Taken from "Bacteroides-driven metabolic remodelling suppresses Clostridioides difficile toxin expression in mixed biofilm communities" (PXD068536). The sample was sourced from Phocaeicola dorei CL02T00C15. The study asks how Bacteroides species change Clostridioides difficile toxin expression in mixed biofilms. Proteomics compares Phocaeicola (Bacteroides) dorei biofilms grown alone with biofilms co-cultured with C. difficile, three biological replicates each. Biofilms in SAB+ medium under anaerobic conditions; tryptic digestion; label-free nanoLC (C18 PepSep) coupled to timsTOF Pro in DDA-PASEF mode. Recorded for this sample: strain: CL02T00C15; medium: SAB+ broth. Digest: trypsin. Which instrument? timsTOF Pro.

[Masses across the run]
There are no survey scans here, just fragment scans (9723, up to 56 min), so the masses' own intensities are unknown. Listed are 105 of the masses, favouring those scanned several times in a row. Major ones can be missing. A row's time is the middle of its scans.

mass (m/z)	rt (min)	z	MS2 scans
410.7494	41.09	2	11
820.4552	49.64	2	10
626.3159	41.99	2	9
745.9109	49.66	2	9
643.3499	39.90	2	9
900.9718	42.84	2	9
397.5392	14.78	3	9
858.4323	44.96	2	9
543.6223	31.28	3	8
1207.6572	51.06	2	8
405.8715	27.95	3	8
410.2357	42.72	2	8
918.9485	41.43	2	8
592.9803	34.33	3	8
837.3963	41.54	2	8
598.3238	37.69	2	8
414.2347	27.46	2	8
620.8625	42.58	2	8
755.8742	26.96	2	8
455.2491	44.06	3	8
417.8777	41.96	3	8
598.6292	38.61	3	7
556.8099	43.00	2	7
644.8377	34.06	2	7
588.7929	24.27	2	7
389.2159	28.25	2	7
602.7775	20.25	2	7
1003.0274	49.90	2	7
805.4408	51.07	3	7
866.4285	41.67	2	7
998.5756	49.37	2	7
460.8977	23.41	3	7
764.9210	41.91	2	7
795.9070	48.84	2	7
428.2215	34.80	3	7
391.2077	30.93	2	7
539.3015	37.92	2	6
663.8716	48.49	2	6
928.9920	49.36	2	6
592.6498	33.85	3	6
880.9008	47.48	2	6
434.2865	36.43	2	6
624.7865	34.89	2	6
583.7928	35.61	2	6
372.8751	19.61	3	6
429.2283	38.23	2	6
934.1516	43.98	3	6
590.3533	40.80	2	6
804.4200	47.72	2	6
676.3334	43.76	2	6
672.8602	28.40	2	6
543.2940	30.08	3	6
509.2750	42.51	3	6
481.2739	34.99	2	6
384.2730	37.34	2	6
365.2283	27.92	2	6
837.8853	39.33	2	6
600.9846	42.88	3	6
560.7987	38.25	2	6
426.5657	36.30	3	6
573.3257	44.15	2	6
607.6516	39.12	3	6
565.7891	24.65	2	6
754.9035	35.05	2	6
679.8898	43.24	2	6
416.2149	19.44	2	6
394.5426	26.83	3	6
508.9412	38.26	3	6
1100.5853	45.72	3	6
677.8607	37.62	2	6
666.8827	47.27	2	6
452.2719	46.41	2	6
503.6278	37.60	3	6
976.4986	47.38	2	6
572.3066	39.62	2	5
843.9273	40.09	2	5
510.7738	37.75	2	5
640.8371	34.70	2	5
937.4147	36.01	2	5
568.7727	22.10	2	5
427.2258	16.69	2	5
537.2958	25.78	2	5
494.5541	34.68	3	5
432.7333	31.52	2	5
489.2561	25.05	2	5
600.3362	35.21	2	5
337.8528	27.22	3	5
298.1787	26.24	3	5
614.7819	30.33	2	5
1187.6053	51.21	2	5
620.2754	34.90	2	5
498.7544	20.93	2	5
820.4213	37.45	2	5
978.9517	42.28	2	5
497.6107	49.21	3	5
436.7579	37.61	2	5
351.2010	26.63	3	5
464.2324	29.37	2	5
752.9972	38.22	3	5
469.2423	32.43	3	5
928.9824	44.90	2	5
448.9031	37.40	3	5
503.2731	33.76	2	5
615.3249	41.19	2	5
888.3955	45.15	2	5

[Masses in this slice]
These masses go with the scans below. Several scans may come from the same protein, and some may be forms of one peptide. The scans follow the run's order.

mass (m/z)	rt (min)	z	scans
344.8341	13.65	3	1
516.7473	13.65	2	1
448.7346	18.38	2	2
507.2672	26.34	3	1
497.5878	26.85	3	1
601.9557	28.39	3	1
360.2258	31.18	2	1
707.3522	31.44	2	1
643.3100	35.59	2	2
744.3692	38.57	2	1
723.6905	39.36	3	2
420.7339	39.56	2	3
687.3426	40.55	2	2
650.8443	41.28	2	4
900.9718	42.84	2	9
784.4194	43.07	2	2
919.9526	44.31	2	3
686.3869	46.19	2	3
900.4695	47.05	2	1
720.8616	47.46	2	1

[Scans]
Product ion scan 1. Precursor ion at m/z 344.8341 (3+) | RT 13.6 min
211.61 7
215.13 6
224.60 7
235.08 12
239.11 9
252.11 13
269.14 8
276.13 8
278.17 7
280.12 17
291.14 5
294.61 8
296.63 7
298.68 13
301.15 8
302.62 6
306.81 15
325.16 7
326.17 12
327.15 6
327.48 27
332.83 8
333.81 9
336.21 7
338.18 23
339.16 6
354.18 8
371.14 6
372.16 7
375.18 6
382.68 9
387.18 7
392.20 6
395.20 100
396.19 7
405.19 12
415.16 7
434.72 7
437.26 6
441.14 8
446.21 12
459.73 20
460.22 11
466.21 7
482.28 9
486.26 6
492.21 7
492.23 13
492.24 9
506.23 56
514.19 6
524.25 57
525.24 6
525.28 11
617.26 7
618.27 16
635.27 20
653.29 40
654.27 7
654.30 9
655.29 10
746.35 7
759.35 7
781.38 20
Fragment ions: 338.18: y2 +YR, 395.20: y3 +G, 524.25: y4 +E, 653.29: y5 +E, 327.15: y5(2+), 781.38: y6 +K, 459.73: y7(2+) +H, 252.11: b2 +NH, 506.23: y4-H2O, 635.27: y5-H2O, 382.68: y6-NH3(2+), 235.08: b2-NH3, 492.21: b4-NH3, 339.16: precursor-NH3(3+)
Assignment: NHKEEGYR
Estimated probability: 99%
Source protein: Tetratricopeptide repeat protein (CE91St7_37060, A0A076JAR5)

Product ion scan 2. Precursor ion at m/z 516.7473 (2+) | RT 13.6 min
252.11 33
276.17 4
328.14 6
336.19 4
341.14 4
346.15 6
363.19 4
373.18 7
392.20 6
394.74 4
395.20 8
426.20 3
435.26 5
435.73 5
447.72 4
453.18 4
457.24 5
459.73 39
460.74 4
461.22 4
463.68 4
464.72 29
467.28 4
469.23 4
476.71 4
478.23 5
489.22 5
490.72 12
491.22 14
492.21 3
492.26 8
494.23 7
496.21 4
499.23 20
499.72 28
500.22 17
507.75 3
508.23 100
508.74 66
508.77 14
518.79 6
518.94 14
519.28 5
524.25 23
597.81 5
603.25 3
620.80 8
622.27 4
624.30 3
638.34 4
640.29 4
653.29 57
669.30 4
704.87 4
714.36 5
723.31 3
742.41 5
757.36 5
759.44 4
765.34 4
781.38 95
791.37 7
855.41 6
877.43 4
The same neutral mass as scan 1, at another charge and at about the same time. The peaks in common include scan 1's b2, y3, y4, y5, y6 and y7(2+).
Fragment ions: 395.20: y3 +GYR, 524.25: y4 +E, 653.29: y5 +E, 781.38: y6 +K, 459.73: y7(2+) +H, 252.11: b2 +NH, 492.21: b4-NH3, 508.23: precursor-NH3(2+)
Assignment: NHKEEGYR
Estimated probability: 98%
Source protein: Tetratricopeptide repeat protein (CE91St7_37060, A0A076JAR5)

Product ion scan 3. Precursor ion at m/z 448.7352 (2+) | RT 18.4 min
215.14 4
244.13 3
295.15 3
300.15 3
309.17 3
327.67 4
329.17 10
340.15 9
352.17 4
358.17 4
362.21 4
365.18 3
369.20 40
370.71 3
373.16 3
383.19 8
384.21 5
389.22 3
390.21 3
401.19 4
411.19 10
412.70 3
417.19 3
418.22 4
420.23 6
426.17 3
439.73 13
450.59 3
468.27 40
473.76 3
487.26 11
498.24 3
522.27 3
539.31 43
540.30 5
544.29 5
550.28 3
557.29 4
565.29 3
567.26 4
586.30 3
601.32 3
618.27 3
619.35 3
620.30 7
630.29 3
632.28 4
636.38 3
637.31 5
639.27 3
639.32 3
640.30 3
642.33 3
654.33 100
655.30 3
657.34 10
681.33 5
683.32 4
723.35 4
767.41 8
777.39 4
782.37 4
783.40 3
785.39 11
Fragment ions: 369.20: y3 +GHR, 498.24: y4 +E, 654.33: y6 +VG, 327.67: y6(2+), 767.41: y7 +L, 384.21: y7(2+), 295.15: y2-NH3, 352.17: y3-NH3, 637.31: y6-NH3, 215.14: a2, 439.73: precursor-H2O(2+)
Assignment: ELVGEGHR
Estimated probability: 30%
Source protein: RagB/SusD family nutrient uptake outer membrane protein (E1J06_22845, A0A6M4K5F3), if the peptide is right

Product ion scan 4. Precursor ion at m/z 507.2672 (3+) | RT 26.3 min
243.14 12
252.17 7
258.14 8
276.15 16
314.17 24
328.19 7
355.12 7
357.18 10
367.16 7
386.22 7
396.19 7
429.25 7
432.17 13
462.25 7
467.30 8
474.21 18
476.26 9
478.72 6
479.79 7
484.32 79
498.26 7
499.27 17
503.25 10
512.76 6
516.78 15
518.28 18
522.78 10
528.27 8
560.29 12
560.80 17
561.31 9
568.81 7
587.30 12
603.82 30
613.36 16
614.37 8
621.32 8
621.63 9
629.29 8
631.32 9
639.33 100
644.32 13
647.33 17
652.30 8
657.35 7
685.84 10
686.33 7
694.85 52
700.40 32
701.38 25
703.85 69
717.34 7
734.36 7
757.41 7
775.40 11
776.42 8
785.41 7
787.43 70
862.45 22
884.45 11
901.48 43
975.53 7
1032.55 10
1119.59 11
Fragment ions: 276.15: y2 +EK, 518.28: y4 +EI, 647.33: y5 +E, 775.40: y6 +K, 862.45: y7 +S, 975.53: y8 +L, 1032.55: y9 +G, 516.78: y9(2+), 1119.59: y10 +S, 560.29: y10(2+), 603.82: y11(2+) +S, 639.33: y12(2+) +A, 703.85: y13(2+) +E, 314.17: b3 +IEA, 258.14: y2-H2O, 757.41: y6-H2O, 694.85: y13-H2O(2+)
Assignment: IEASSGLSKEEIEK
Estimated probability: 99%
Source protein: Chaperone protein DnaK (dnaK, A0A076IPJ1)

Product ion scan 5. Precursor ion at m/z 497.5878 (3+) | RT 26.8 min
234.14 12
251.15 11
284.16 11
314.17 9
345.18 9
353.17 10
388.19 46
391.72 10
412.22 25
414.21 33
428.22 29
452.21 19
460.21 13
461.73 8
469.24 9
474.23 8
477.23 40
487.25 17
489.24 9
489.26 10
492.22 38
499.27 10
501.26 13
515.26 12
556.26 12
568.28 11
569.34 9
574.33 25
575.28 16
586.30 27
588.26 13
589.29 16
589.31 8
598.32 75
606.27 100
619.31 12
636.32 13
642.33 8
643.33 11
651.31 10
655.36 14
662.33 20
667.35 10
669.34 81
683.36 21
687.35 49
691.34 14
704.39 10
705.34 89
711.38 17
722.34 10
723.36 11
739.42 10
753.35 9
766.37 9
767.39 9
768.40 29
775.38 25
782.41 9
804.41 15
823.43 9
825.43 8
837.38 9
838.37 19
Fragment ions: 234.14: y2 +SK, 477.23: y4 +NE, 606.27: y5 +E, 705.34: y6 +V, 353.17: y6(2+), 804.41: y7 +V, 251.15: b2 +IH, 414.21: b3 +Y, 515.26: b4 +T, 586.30: b5 +A, 687.35: b6 +T, 345.18: y3-H2O, 588.26: y5-H2O, 568.28: b5-H2O, 669.34: b6-H2O, 768.40: b7-H2O
Assignment: IHYTATVVENESK
Estimated probability: 99%
Source protein: Cation transporter (DWW04_09305, A0A412ZDB5)

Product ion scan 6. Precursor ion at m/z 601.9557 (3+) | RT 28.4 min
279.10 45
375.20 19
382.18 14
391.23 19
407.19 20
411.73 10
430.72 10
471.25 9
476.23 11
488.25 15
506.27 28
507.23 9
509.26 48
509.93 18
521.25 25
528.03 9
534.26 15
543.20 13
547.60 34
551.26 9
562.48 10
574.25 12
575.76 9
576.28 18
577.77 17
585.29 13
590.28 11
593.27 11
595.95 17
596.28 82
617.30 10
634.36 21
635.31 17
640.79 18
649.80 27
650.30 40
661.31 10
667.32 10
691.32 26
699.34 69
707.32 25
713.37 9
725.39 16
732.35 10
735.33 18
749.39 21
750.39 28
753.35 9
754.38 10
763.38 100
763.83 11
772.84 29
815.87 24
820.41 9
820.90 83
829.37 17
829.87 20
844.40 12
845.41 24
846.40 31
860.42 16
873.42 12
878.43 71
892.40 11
Fragment ions: 391.23: y3 +MIK, 634.36: y5 +KD, 749.39: y6 +D, 375.20: y6(2+), 878.43: y7 +E, 521.25: y8(2+) +Y, 585.29: y9(2+) +Q, 699.34: y11(2+) +VE, 763.38: y12(2+) +K, 509.26: y12(3+), 820.90: y13(2+) +D, 547.60: y13(3+), 279.10: b2 +YD, 407.19: b3 +K, 506.27: b4 +V, 635.31: b5 +E, 382.18: b6(2+) +Q, 649.80: b10(2+), 707.32: b11(2+) +D, 772.84: b12(2+) +M, 829.37: b13(2+) +I, 732.35: y6-NH3, 860.42: y7-H2O, 430.72: y7-H2O(2+), 576.28: y9-H2O(2+), 754.38: y12-H2O(2+), 488.25: b4-H2O, 617.30: b5-H2O, 640.79: b10-H2O(2+), 763.83: b12-H2O(2+), 595.95: precursor-H2O(3+), 596.28: precursor-NH3(3+), 650.30: b10(2+) isotope, 829.87: b13(2+) isotope
Assignment: YDKVEQYEDKDMIK
Estimated probability: 99%
Source protein: Trigger factor (tig, A0A5C6KD54)

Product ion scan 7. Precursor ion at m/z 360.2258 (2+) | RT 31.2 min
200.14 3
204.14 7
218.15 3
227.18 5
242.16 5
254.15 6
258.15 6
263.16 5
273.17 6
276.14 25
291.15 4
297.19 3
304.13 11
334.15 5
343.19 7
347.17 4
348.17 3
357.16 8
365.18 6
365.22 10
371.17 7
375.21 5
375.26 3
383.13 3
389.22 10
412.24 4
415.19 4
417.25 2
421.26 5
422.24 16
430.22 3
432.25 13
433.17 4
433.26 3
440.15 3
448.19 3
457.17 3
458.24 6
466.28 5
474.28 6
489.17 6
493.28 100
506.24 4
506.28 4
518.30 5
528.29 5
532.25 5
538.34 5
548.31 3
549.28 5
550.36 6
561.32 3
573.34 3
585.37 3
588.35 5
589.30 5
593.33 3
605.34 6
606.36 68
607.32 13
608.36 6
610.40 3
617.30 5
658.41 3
Fragment ions: 218.15: y2 +AK, 365.22: y3 +F, 422.24: y4 +G, 493.28: y5 +A, 606.36: y6 +I, 227.18: b2 +II, 573.34: b6, 347.17: AGFA internal, 389.22: IAGF internal
Assignment: IIAGFAK
Estimated probability: 99%
Source protein: Cation transporter (DWW04_09305, A0A412ZDB5)

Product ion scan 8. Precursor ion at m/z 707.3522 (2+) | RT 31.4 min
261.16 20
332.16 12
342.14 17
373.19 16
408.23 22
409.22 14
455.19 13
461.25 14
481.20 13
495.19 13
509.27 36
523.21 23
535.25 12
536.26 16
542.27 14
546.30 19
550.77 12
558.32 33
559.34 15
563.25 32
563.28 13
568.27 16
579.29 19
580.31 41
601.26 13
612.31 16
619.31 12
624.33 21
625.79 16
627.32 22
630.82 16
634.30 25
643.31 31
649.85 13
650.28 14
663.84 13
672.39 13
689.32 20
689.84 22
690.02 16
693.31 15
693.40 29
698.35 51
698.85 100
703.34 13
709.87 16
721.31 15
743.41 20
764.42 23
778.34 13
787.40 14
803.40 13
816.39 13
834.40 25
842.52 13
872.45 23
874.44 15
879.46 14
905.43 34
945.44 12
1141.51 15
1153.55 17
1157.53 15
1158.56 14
Fragment ions: 261.16: y2 +NK, 408.23: y3 +F, 509.27: y4 +T, 580.31: y5 +A, 693.40: y6 +I, 764.42: y7 +A, 879.46: y8 +D, 1157.53: y10 +YD, 643.31: y11(2+) +Q, 535.25: b4, 650.28: b5 +D, 721.31: b6 +A, 834.40: b7 +I, 905.43: b8 +A, 1153.55: b10 +TF, 634.30: b11(2+) +N, 563.28: y5-NH3, 816.39: b7-H2O, 568.27: b10-H2O(2+), 625.79: b11-NH3(2+), 698.35: precursor-H2O(2+), 698.85: precursor-NH3(2+)
Assignment: KQYDDAIATFNK
Estimated probability: 99%
Source protein: Tetratricopeptide repeat protein (CE91St7_37060, A0A076JAR5)

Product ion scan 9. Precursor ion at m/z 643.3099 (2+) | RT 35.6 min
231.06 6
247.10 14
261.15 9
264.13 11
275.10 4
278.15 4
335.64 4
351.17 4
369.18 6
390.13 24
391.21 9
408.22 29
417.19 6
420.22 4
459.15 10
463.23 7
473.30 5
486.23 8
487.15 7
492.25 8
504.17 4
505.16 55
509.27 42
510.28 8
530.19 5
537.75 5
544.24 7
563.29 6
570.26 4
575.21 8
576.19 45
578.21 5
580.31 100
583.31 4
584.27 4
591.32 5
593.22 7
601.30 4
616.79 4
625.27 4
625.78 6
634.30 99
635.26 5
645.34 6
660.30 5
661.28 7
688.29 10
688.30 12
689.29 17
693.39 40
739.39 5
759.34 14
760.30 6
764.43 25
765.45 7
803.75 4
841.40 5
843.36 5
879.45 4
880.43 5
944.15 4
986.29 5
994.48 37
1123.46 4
Relative to scan 8, this peptide measures about 128.08 Da lighter. Shared peaks include scan 8's y2, y3, y4, y5, y6, y7 and y8. Shifted by that mass: that scan's b6 to 593.22 (b5 here).
Fragment ions: 261.15: y2 +NK, 408.22: y3 +F, 509.27: y4 +T, 580.31: y5 +A, 693.39: y6 +I, 764.43: y7 +A, 879.45: y8 +D, 994.48: y9 +D, 593.22: b5, 492.25: y4-NH3, 563.29: y5-NH3, 275.10: b2-NH3, 390.13: b3-NH3, 504.17: b4-H2O, 505.16: b4-NH3, 575.21: b5-H2O, 576.19: b5-NH3, 688.29: b6-H2O, 759.34: b7-H2O, 760.30: b7-NH3, 264.13: a2, 634.30: precursor-H2O(2+)
Assignment: QYDDAIATFNK
Estimated probability: 99%
Source protein: Tetratricopeptide repeat protein (CE91St7_37060, A0A076JAR5)

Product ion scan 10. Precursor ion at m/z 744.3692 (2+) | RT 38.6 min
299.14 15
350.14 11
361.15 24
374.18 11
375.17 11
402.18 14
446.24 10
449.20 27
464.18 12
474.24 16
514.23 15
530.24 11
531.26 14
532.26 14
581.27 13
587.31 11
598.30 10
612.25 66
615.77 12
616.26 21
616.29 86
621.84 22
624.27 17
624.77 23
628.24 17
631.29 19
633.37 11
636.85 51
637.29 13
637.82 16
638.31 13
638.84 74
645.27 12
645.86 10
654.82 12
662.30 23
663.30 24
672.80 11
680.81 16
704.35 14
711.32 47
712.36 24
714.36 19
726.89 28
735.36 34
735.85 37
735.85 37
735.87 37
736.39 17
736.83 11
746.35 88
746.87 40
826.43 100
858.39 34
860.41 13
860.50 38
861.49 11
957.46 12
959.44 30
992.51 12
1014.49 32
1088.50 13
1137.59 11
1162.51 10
Fragment ions: 616.29: y5, 826.43: y7 +PL, 957.46: y8 +M, 1014.49: y9 +G, 361.15: b3 +VNM(ox), 474.24: b4 +L, 531.26: b5 +G, 662.30: b6 +M, 514.23: b5-NH3, 598.30: b6-CH4SO, 645.27: b6-NH3, 446.24: a4, 712.36: precursor-CH4SO(2+), 735.36: precursor-H2O(2+), 735.85: precursor-NH3(2+), 375.17: NM(ox)L internal, 735.87: precursor-H2O(2+) isotope
Assignment: VNM(ox)LGMPLPNEEK
Estimated probability: 99%
Source protein: Trigger factor (tig, A0A5C6KD54)

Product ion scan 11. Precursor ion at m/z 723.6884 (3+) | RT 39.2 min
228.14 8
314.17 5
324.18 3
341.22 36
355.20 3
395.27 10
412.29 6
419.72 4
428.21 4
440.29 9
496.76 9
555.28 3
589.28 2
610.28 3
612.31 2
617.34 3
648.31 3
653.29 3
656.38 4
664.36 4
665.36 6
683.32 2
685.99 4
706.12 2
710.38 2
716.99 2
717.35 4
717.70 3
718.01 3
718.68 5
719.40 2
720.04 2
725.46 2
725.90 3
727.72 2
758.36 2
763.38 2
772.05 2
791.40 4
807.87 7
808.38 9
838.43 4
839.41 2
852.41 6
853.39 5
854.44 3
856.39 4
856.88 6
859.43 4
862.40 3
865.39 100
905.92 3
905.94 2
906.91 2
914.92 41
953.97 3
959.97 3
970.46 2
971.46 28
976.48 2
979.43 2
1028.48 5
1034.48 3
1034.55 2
Fragment ions: 852.41: y8, 807.87: y16(2+), 865.39: y17(2+) +N(deam), 914.92: y18(2+) +V, 610.28: y18(3+), 971.46: y19(2+) +L, 1028.48: y20(2+) +N, 685.99: y20(3+), 228.14: b2 +LN, 341.22: b3 +L, 440.29: b4 +V, 862.40: b17(2+), 856.39: y17-H2O(2+), 856.88: y17-NH3(2+), 905.92: y18-H2O(2+), 853.39: b17-H2O(2+), 412.29: a4, 718.01: precursor-NH3(3+), 808.38: y16(2+) isotope
Assignment: LNLVN(deam)GGGDAYNKGDYADALK
Estimated probability: 85%
Source protein: Tetratricopeptide repeat protein (CE91St7_37060, A0A076JAR5)

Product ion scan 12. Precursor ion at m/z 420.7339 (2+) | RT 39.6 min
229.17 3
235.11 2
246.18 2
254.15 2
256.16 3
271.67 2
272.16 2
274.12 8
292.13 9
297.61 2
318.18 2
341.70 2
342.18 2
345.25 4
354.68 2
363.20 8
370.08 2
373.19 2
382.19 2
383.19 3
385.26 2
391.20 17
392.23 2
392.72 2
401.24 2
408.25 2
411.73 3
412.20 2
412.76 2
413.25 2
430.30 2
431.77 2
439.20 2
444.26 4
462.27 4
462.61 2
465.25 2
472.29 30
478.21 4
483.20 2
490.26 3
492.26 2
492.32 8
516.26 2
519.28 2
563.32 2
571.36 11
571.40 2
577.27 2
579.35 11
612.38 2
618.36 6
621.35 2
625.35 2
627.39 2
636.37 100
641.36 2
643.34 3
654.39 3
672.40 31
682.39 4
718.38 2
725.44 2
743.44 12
Fragment ions: 246.18: y2 +VK, 345.25: y3 +V, 492.32: y4 +F, 579.35: y5 +S, 636.37: y6 +G, 392.23: y7(2+) +F, 618.36: y6-H2O, 478.21: b5-H2O, 577.27: b6-H2O, 411.73: precursor-H2O(2+), 274.12: FGS-H2O internal, 292.13: FGS internal, 391.20: GSFV internal, 439.20: FGSF internal
Assignment: GFGSFVVK
Estimated probability: 99%
Source protein: HU family DNA-binding protein (CE91St7_45080, A0A076IQ92)

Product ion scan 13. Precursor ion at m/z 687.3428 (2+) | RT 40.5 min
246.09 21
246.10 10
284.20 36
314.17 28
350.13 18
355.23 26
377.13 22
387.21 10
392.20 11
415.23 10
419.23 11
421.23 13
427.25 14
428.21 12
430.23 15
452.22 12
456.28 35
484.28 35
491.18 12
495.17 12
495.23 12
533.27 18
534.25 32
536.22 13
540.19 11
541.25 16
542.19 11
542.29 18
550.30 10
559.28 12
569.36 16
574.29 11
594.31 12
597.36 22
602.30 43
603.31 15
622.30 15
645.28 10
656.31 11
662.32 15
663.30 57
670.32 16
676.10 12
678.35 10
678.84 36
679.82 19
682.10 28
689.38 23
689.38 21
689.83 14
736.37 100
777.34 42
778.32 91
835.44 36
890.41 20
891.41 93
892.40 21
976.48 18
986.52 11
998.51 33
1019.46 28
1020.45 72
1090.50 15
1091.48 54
Fragment ions: 419.23: y4, 533.27: y5 +N, 662.32: y6 +E, 777.34: y7 +D, 890.41: y8 +L, 1019.46: y9 +E, 1090.50: y10 +A, 602.30: y11(2+) +L, 284.20: b3 +GLL, 355.23: b4 +A, 484.28: b5 +E, 597.36: b6 +L, 645.28: y6-NH3, 456.28: a5, 569.36: a6, 678.35: precursor-H2O(2+), 678.84: precursor-NH3(2+), 314.17: LAE internal, 427.25: LLAE internal
Assignment: GLLAELDENGNTK
Estimated probability: 90%
Source protein: Trigger factor (tig, A0A5C6KD54)
Likely interfering peptide: MNMYVGNLNYR, charge 2, m/z 687.82; its peaks: 246.09: b2, 377.13: b3, 540.19: b4, 736.37: y6, 835.44: y7, 998.51: y8

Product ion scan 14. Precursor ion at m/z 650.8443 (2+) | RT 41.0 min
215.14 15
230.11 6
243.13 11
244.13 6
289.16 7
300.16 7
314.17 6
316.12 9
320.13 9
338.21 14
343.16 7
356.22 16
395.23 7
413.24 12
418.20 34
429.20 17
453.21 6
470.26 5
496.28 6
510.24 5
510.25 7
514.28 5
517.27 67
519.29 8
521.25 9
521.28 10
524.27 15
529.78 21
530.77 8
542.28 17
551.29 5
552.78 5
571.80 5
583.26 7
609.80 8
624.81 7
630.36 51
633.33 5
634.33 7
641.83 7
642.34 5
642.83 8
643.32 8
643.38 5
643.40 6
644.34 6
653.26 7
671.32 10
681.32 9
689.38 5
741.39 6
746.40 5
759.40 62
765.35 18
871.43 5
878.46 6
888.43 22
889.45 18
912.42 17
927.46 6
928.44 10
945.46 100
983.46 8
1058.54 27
Fragment ions: no ion series assigned
Assignment: unassigned

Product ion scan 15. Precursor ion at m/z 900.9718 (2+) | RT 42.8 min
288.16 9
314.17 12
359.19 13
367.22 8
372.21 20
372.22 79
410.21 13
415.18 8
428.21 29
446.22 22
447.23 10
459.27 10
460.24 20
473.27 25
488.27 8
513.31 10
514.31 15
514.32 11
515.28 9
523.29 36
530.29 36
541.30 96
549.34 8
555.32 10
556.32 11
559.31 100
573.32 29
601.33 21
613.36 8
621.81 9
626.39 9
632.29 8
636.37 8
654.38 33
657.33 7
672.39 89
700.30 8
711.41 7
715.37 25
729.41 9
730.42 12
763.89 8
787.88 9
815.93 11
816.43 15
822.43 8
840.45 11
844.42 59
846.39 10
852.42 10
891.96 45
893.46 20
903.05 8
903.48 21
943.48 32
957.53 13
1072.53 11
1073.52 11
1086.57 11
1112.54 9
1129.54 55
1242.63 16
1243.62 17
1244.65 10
Fragment ions: no ion series assigned
Assignment: unassigned

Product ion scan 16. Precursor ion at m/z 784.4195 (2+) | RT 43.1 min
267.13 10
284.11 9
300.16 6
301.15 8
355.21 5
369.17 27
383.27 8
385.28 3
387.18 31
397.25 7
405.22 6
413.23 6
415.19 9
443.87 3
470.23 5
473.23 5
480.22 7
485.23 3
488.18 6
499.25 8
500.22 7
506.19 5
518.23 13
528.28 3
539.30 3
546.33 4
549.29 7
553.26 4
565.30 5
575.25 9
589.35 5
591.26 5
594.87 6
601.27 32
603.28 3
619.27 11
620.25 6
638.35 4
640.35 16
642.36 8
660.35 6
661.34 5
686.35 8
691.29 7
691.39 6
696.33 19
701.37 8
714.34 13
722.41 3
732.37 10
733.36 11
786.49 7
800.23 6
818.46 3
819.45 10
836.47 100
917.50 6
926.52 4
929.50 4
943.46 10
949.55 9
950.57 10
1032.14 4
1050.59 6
Fragment ions: 640.35: y6, 836.47: y8 +PV, 949.55: y9 +I, 1050.59: y10 +T, 691.39: y13(2+) +LSM, 300.16: b3 +DAL, 387.18: b4 +S, 518.23: b5 +M, 619.27: b6 +T, 732.37: b7 +I, 818.46: y8-H2O, 819.45: y8-NH3, 369.17: b4-H2O, 500.22: b5-H2O, 601.27: b6-H2O, 714.34: b7-H2O
Assignment: DALSMTIPVGTGIHR
Estimated probability: 99%
Source protein: Meso-diaminopimelate D-dehydrogenase (FSA04_18010, A0A5C6KX49)

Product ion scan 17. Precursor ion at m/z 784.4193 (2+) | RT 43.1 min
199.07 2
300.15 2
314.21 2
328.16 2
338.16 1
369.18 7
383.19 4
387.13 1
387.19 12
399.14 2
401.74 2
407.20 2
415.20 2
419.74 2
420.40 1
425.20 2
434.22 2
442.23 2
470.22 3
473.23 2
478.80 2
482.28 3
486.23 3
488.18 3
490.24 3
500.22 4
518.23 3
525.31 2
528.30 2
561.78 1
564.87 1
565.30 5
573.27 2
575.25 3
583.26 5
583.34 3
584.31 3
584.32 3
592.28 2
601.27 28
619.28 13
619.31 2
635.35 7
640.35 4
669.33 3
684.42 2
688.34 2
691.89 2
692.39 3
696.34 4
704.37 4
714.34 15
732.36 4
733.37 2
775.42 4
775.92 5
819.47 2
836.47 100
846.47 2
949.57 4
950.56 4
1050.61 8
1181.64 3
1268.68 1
Same precursor as scan 16 and at about the same time. Shared peaks include scan 16's b4, b5, b6, b7, y6, y8, y9 and y10.
Fragment ions: 482.28: y4, 583.34: y5 +T, 640.35: y6 +G, 836.47: y8 +PV, 949.57: y9 +I, 1050.61: y10 +T, 1181.64: y11 +M, 1268.68: y12 +S, 300.15: b3 +DAL, 387.19: b4 +S, 518.23: b5 +M, 619.28: b6 +T, 732.36: b7 +I, 369.18: b4-H2O, 500.22: b5-H2O, 601.27: b6-H2O, 714.34: b7-H2O, 490.24: a5, 775.42: precursor-H2O(2+), 775.92: precursor-NH3(2+), 525.31: PVGTGI internal
Assignment: DALSMTIPVGTGIHR
Estimated probability: 99%
Source protein: Meso-diaminopimelate D-dehydrogenase (FSA04_18010, A0A5C6KX49)

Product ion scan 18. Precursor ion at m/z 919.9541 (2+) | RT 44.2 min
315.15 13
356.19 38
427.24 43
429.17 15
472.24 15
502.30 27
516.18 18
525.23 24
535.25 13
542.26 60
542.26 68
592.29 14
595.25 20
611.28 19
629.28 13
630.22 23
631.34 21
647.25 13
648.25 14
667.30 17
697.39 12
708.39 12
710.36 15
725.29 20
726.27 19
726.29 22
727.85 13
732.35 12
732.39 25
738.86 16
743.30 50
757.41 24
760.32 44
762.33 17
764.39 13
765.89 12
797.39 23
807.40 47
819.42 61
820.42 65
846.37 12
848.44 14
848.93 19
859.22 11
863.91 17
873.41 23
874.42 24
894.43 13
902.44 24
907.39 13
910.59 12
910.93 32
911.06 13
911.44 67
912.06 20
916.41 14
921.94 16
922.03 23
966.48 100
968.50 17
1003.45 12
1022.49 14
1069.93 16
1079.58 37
Fragment ions: 502.30: y4, 631.34: y5 +E, 732.39: y6 +T, 819.42: y7 +S, 966.48: y8 +F, 1079.58: y9 +I, 356.19: b3 +LNQ, 427.24: b4 +A, 542.26: b5 +D, 629.28: b6 +S, 760.32: b7 +M, 873.41: b8 +I, 797.39: y14-H2O(2+), 525.23: b5-NH3, 611.28: b6-H2O, 743.30: b7-NH3, 1003.45: b9-NH3, 910.93: precursor-H2O(2+), 911.44: precursor-NH3(2+), 429.17: NQAD internal, 874.42: b8 isotope
Assignment: LNQADSMIFSTENQLK
Estimated probability: 99%
Source protein: Chaperone protein DnaK (dnaK, A0A076IPJ1)

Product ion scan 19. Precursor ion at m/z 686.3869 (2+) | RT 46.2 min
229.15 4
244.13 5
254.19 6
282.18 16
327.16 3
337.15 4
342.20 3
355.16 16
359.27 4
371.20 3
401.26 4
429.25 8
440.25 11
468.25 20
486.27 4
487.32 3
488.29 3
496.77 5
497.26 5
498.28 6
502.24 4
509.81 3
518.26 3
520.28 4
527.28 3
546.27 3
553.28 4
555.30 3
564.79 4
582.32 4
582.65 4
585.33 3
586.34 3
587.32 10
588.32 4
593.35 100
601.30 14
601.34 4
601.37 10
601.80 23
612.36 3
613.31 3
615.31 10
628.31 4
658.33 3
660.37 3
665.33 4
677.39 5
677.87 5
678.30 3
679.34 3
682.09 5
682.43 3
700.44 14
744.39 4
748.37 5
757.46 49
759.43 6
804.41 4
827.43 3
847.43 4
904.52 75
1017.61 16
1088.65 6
Fragment ions: 359.27: y3 +VIK, 487.32: y4 +Q, 601.37: y5 +N, 700.44: y6 +V, 757.46: y7 +G, 904.52: y8 +F, 1017.61: y9 +I, 1088.65: y10 +A, 593.35: y11(2+) +P, 355.16: b4, 468.25: b5 +I, 615.31: b6 +F, 337.15: b4-H2O, 327.16: a4, 440.25: a5, 587.32: a6, 677.39: precursor-H2O(2+), 677.87: precursor-NH3(2+), 282.18: PAI internal, 429.25: PAIF internal, 486.27: PAIFG internal
Assignment: GEPAIFGVNQVIK
Estimated probability: 99%
Source protein: Peptidyl-prolyl cis-trans isomerase (CE91St7_17050, A0A076II47)

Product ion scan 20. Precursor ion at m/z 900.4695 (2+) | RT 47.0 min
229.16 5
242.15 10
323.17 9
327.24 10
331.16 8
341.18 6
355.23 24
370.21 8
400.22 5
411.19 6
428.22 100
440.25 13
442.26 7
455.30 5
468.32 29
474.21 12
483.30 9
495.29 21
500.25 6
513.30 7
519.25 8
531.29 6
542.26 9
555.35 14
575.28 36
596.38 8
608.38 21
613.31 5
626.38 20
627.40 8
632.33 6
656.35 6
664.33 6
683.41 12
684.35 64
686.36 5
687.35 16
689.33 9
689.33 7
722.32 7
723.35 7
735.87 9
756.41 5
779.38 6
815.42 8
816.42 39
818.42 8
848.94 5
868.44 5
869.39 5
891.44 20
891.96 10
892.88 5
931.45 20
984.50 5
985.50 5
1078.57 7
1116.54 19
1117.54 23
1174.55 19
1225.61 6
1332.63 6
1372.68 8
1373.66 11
Fragment ions: 816.42: y8, 931.45: y9 +D, 1117.54: y10 +W, 1174.55: y11 +G, 1332.63: y13 +SA, 723.35: y14(2+) +I, 815.42: y16(2+) +AI, 242.15: b3 +AVA, 355.23: b4 +I, 468.32: b5 +I, 555.35: b6 +S, 626.38: b7 +A, 683.41: b8 +G, 984.50: b10 +WD, 1225.61: b13 +PGS, 608.38: b7-H2O, 327.24: a4, 891.96: precursor-NH3(2+), 985.50: b10 isotope
Assignment: AVAIISAGWDPGSDSVVR
Estimated probability: 99%
Source protein: Meso-diaminopimelate D-dehydrogenase (FSA04_18010, A0A5C6KX49)

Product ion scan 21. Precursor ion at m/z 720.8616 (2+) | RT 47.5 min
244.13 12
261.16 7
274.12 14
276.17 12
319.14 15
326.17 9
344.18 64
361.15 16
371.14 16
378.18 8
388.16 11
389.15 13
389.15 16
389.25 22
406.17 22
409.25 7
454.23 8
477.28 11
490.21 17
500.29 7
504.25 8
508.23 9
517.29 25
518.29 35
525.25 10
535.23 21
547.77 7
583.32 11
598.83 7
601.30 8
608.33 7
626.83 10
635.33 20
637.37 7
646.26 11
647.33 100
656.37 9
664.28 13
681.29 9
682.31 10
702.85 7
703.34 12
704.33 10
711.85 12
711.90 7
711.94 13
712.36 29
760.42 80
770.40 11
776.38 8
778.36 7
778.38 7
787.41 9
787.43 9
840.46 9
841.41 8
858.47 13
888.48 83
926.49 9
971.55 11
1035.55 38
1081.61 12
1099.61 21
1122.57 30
Fragment ions: 276.17: y2 +TR, 389.25: y3 +I, 518.29: y4 +E, 647.33: y5 +E, 760.42: y6 +I, 888.48: y7 +Q, 1035.55: y8 +F, 1122.57: y9 +S, 635.33: y10(2+) +F, 319.14: b3 +GNF, 406.17: b4 +S, 681.29: b6 +FQ, 500.29: y4-H2O, 626.83: y10-NH3(2+), 388.16: b4-H2O, 389.15: b4-NH3, 535.23: b5-H2O, 664.28: b6-NH3, 776.38: b7-H2O, 378.18: a4, 711.85: precursor-H2O(2+), 712.36: precursor-NH3(2+), 326.17: EIT-H2O internal, 344.18: EIT internal
Assignment: GNFSFQIEEITR
Estimated probability: 99%
Source protein: a variant or close relative of Trigger factor (tig, A0A5C6KD54)

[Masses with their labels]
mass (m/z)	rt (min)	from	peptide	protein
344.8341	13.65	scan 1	NHKEEGYR	Tetratricopeptide repeat protein (A0A076JAR5)
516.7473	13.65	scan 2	NHKEEGYR	Tetratricopeptide repeat protein (A0A076JAR5)
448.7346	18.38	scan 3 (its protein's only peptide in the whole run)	ELVGEGHR (only a guess)	RagB/SusD family nutrient uptake outer membrane protein (A0A6M4K5F3), if the peptide is right (rests on one peptide)
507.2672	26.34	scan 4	IEASSGLSKEEIEK	dnaK
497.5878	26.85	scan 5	IHYTATVVENESK	Cation transporter (A0A412ZDB5)
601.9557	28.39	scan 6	YDKVEQYEDKDMIK	tig
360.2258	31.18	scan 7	IIAGFAK	Cation transporter (A0A412ZDB5)
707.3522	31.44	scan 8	KQYDDAIATFNK	Tetratricopeptide repeat protein (A0A076JAR5)
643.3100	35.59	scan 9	QYDDAIATFNK	Tetratricopeptide repeat protein (A0A076JAR5)
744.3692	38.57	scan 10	VNM(ox)LGMPLPNEEK	tig
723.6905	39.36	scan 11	LNLVN(deam)GGGDAYNKGDYADALK	Tetratricopeptide repeat protein (A0A076JAR5)
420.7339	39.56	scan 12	GFGSFVVK	HU family DNA-binding protein (A0A076IQ92)
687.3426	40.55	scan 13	GLLAELDENGNTK	tig
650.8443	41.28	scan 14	unknown	-
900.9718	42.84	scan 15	unknown	-
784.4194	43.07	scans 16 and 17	DALSMTIPVGTGIHR	Meso-diaminopimelate D-dehydrogenase (A0A5C6KX49)
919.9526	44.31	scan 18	LNQADSMIFSTENQLK	dnaK
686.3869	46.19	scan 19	GEPAIFGVNQVIK	Peptidyl-prolyl cis-trans isomerase (A0A076II47)
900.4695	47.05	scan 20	AVAIISAGWDPGSDSVVR	Meso-diaminopimelate D-dehydrogenase (A0A5C6KX49)
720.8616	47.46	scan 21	GNFSFQIEEITR	a variant or close relative of tig

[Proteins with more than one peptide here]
- Scans 1, 2, 8, 9 and 11: 4 peptides of Tetratricopeptide repeat protein (CE91St7_37060, A0A076JAR5). These scans cover residues 132-152, 207-214 and 296-307 of its 405 residues.
- Scans 4 and 18: 2 peptides of Chaperone protein DnaK (dnaK, A0A076IPJ1). These scans cover residues 495-508 and 530-545 of its 639 residues.
- Scans 5 and 7: 2 peptides of Cation transporter (DWW04_09305, A0A412ZDB5). These scans cover residues 79-98 of its 121 residues.
- Scans 6, 10, 13 and 21: 4 peptides of Trigger factor (tig, A0A5C6KD54) or of its close relatives.
- Scans 16, 17 and 20: 2 peptides of Meso-diaminopimelate D-dehydrogenase (FSA04_18010, A0A5C6KX49). These scans cover residues 113-130 and 166-180 of its 299 residues.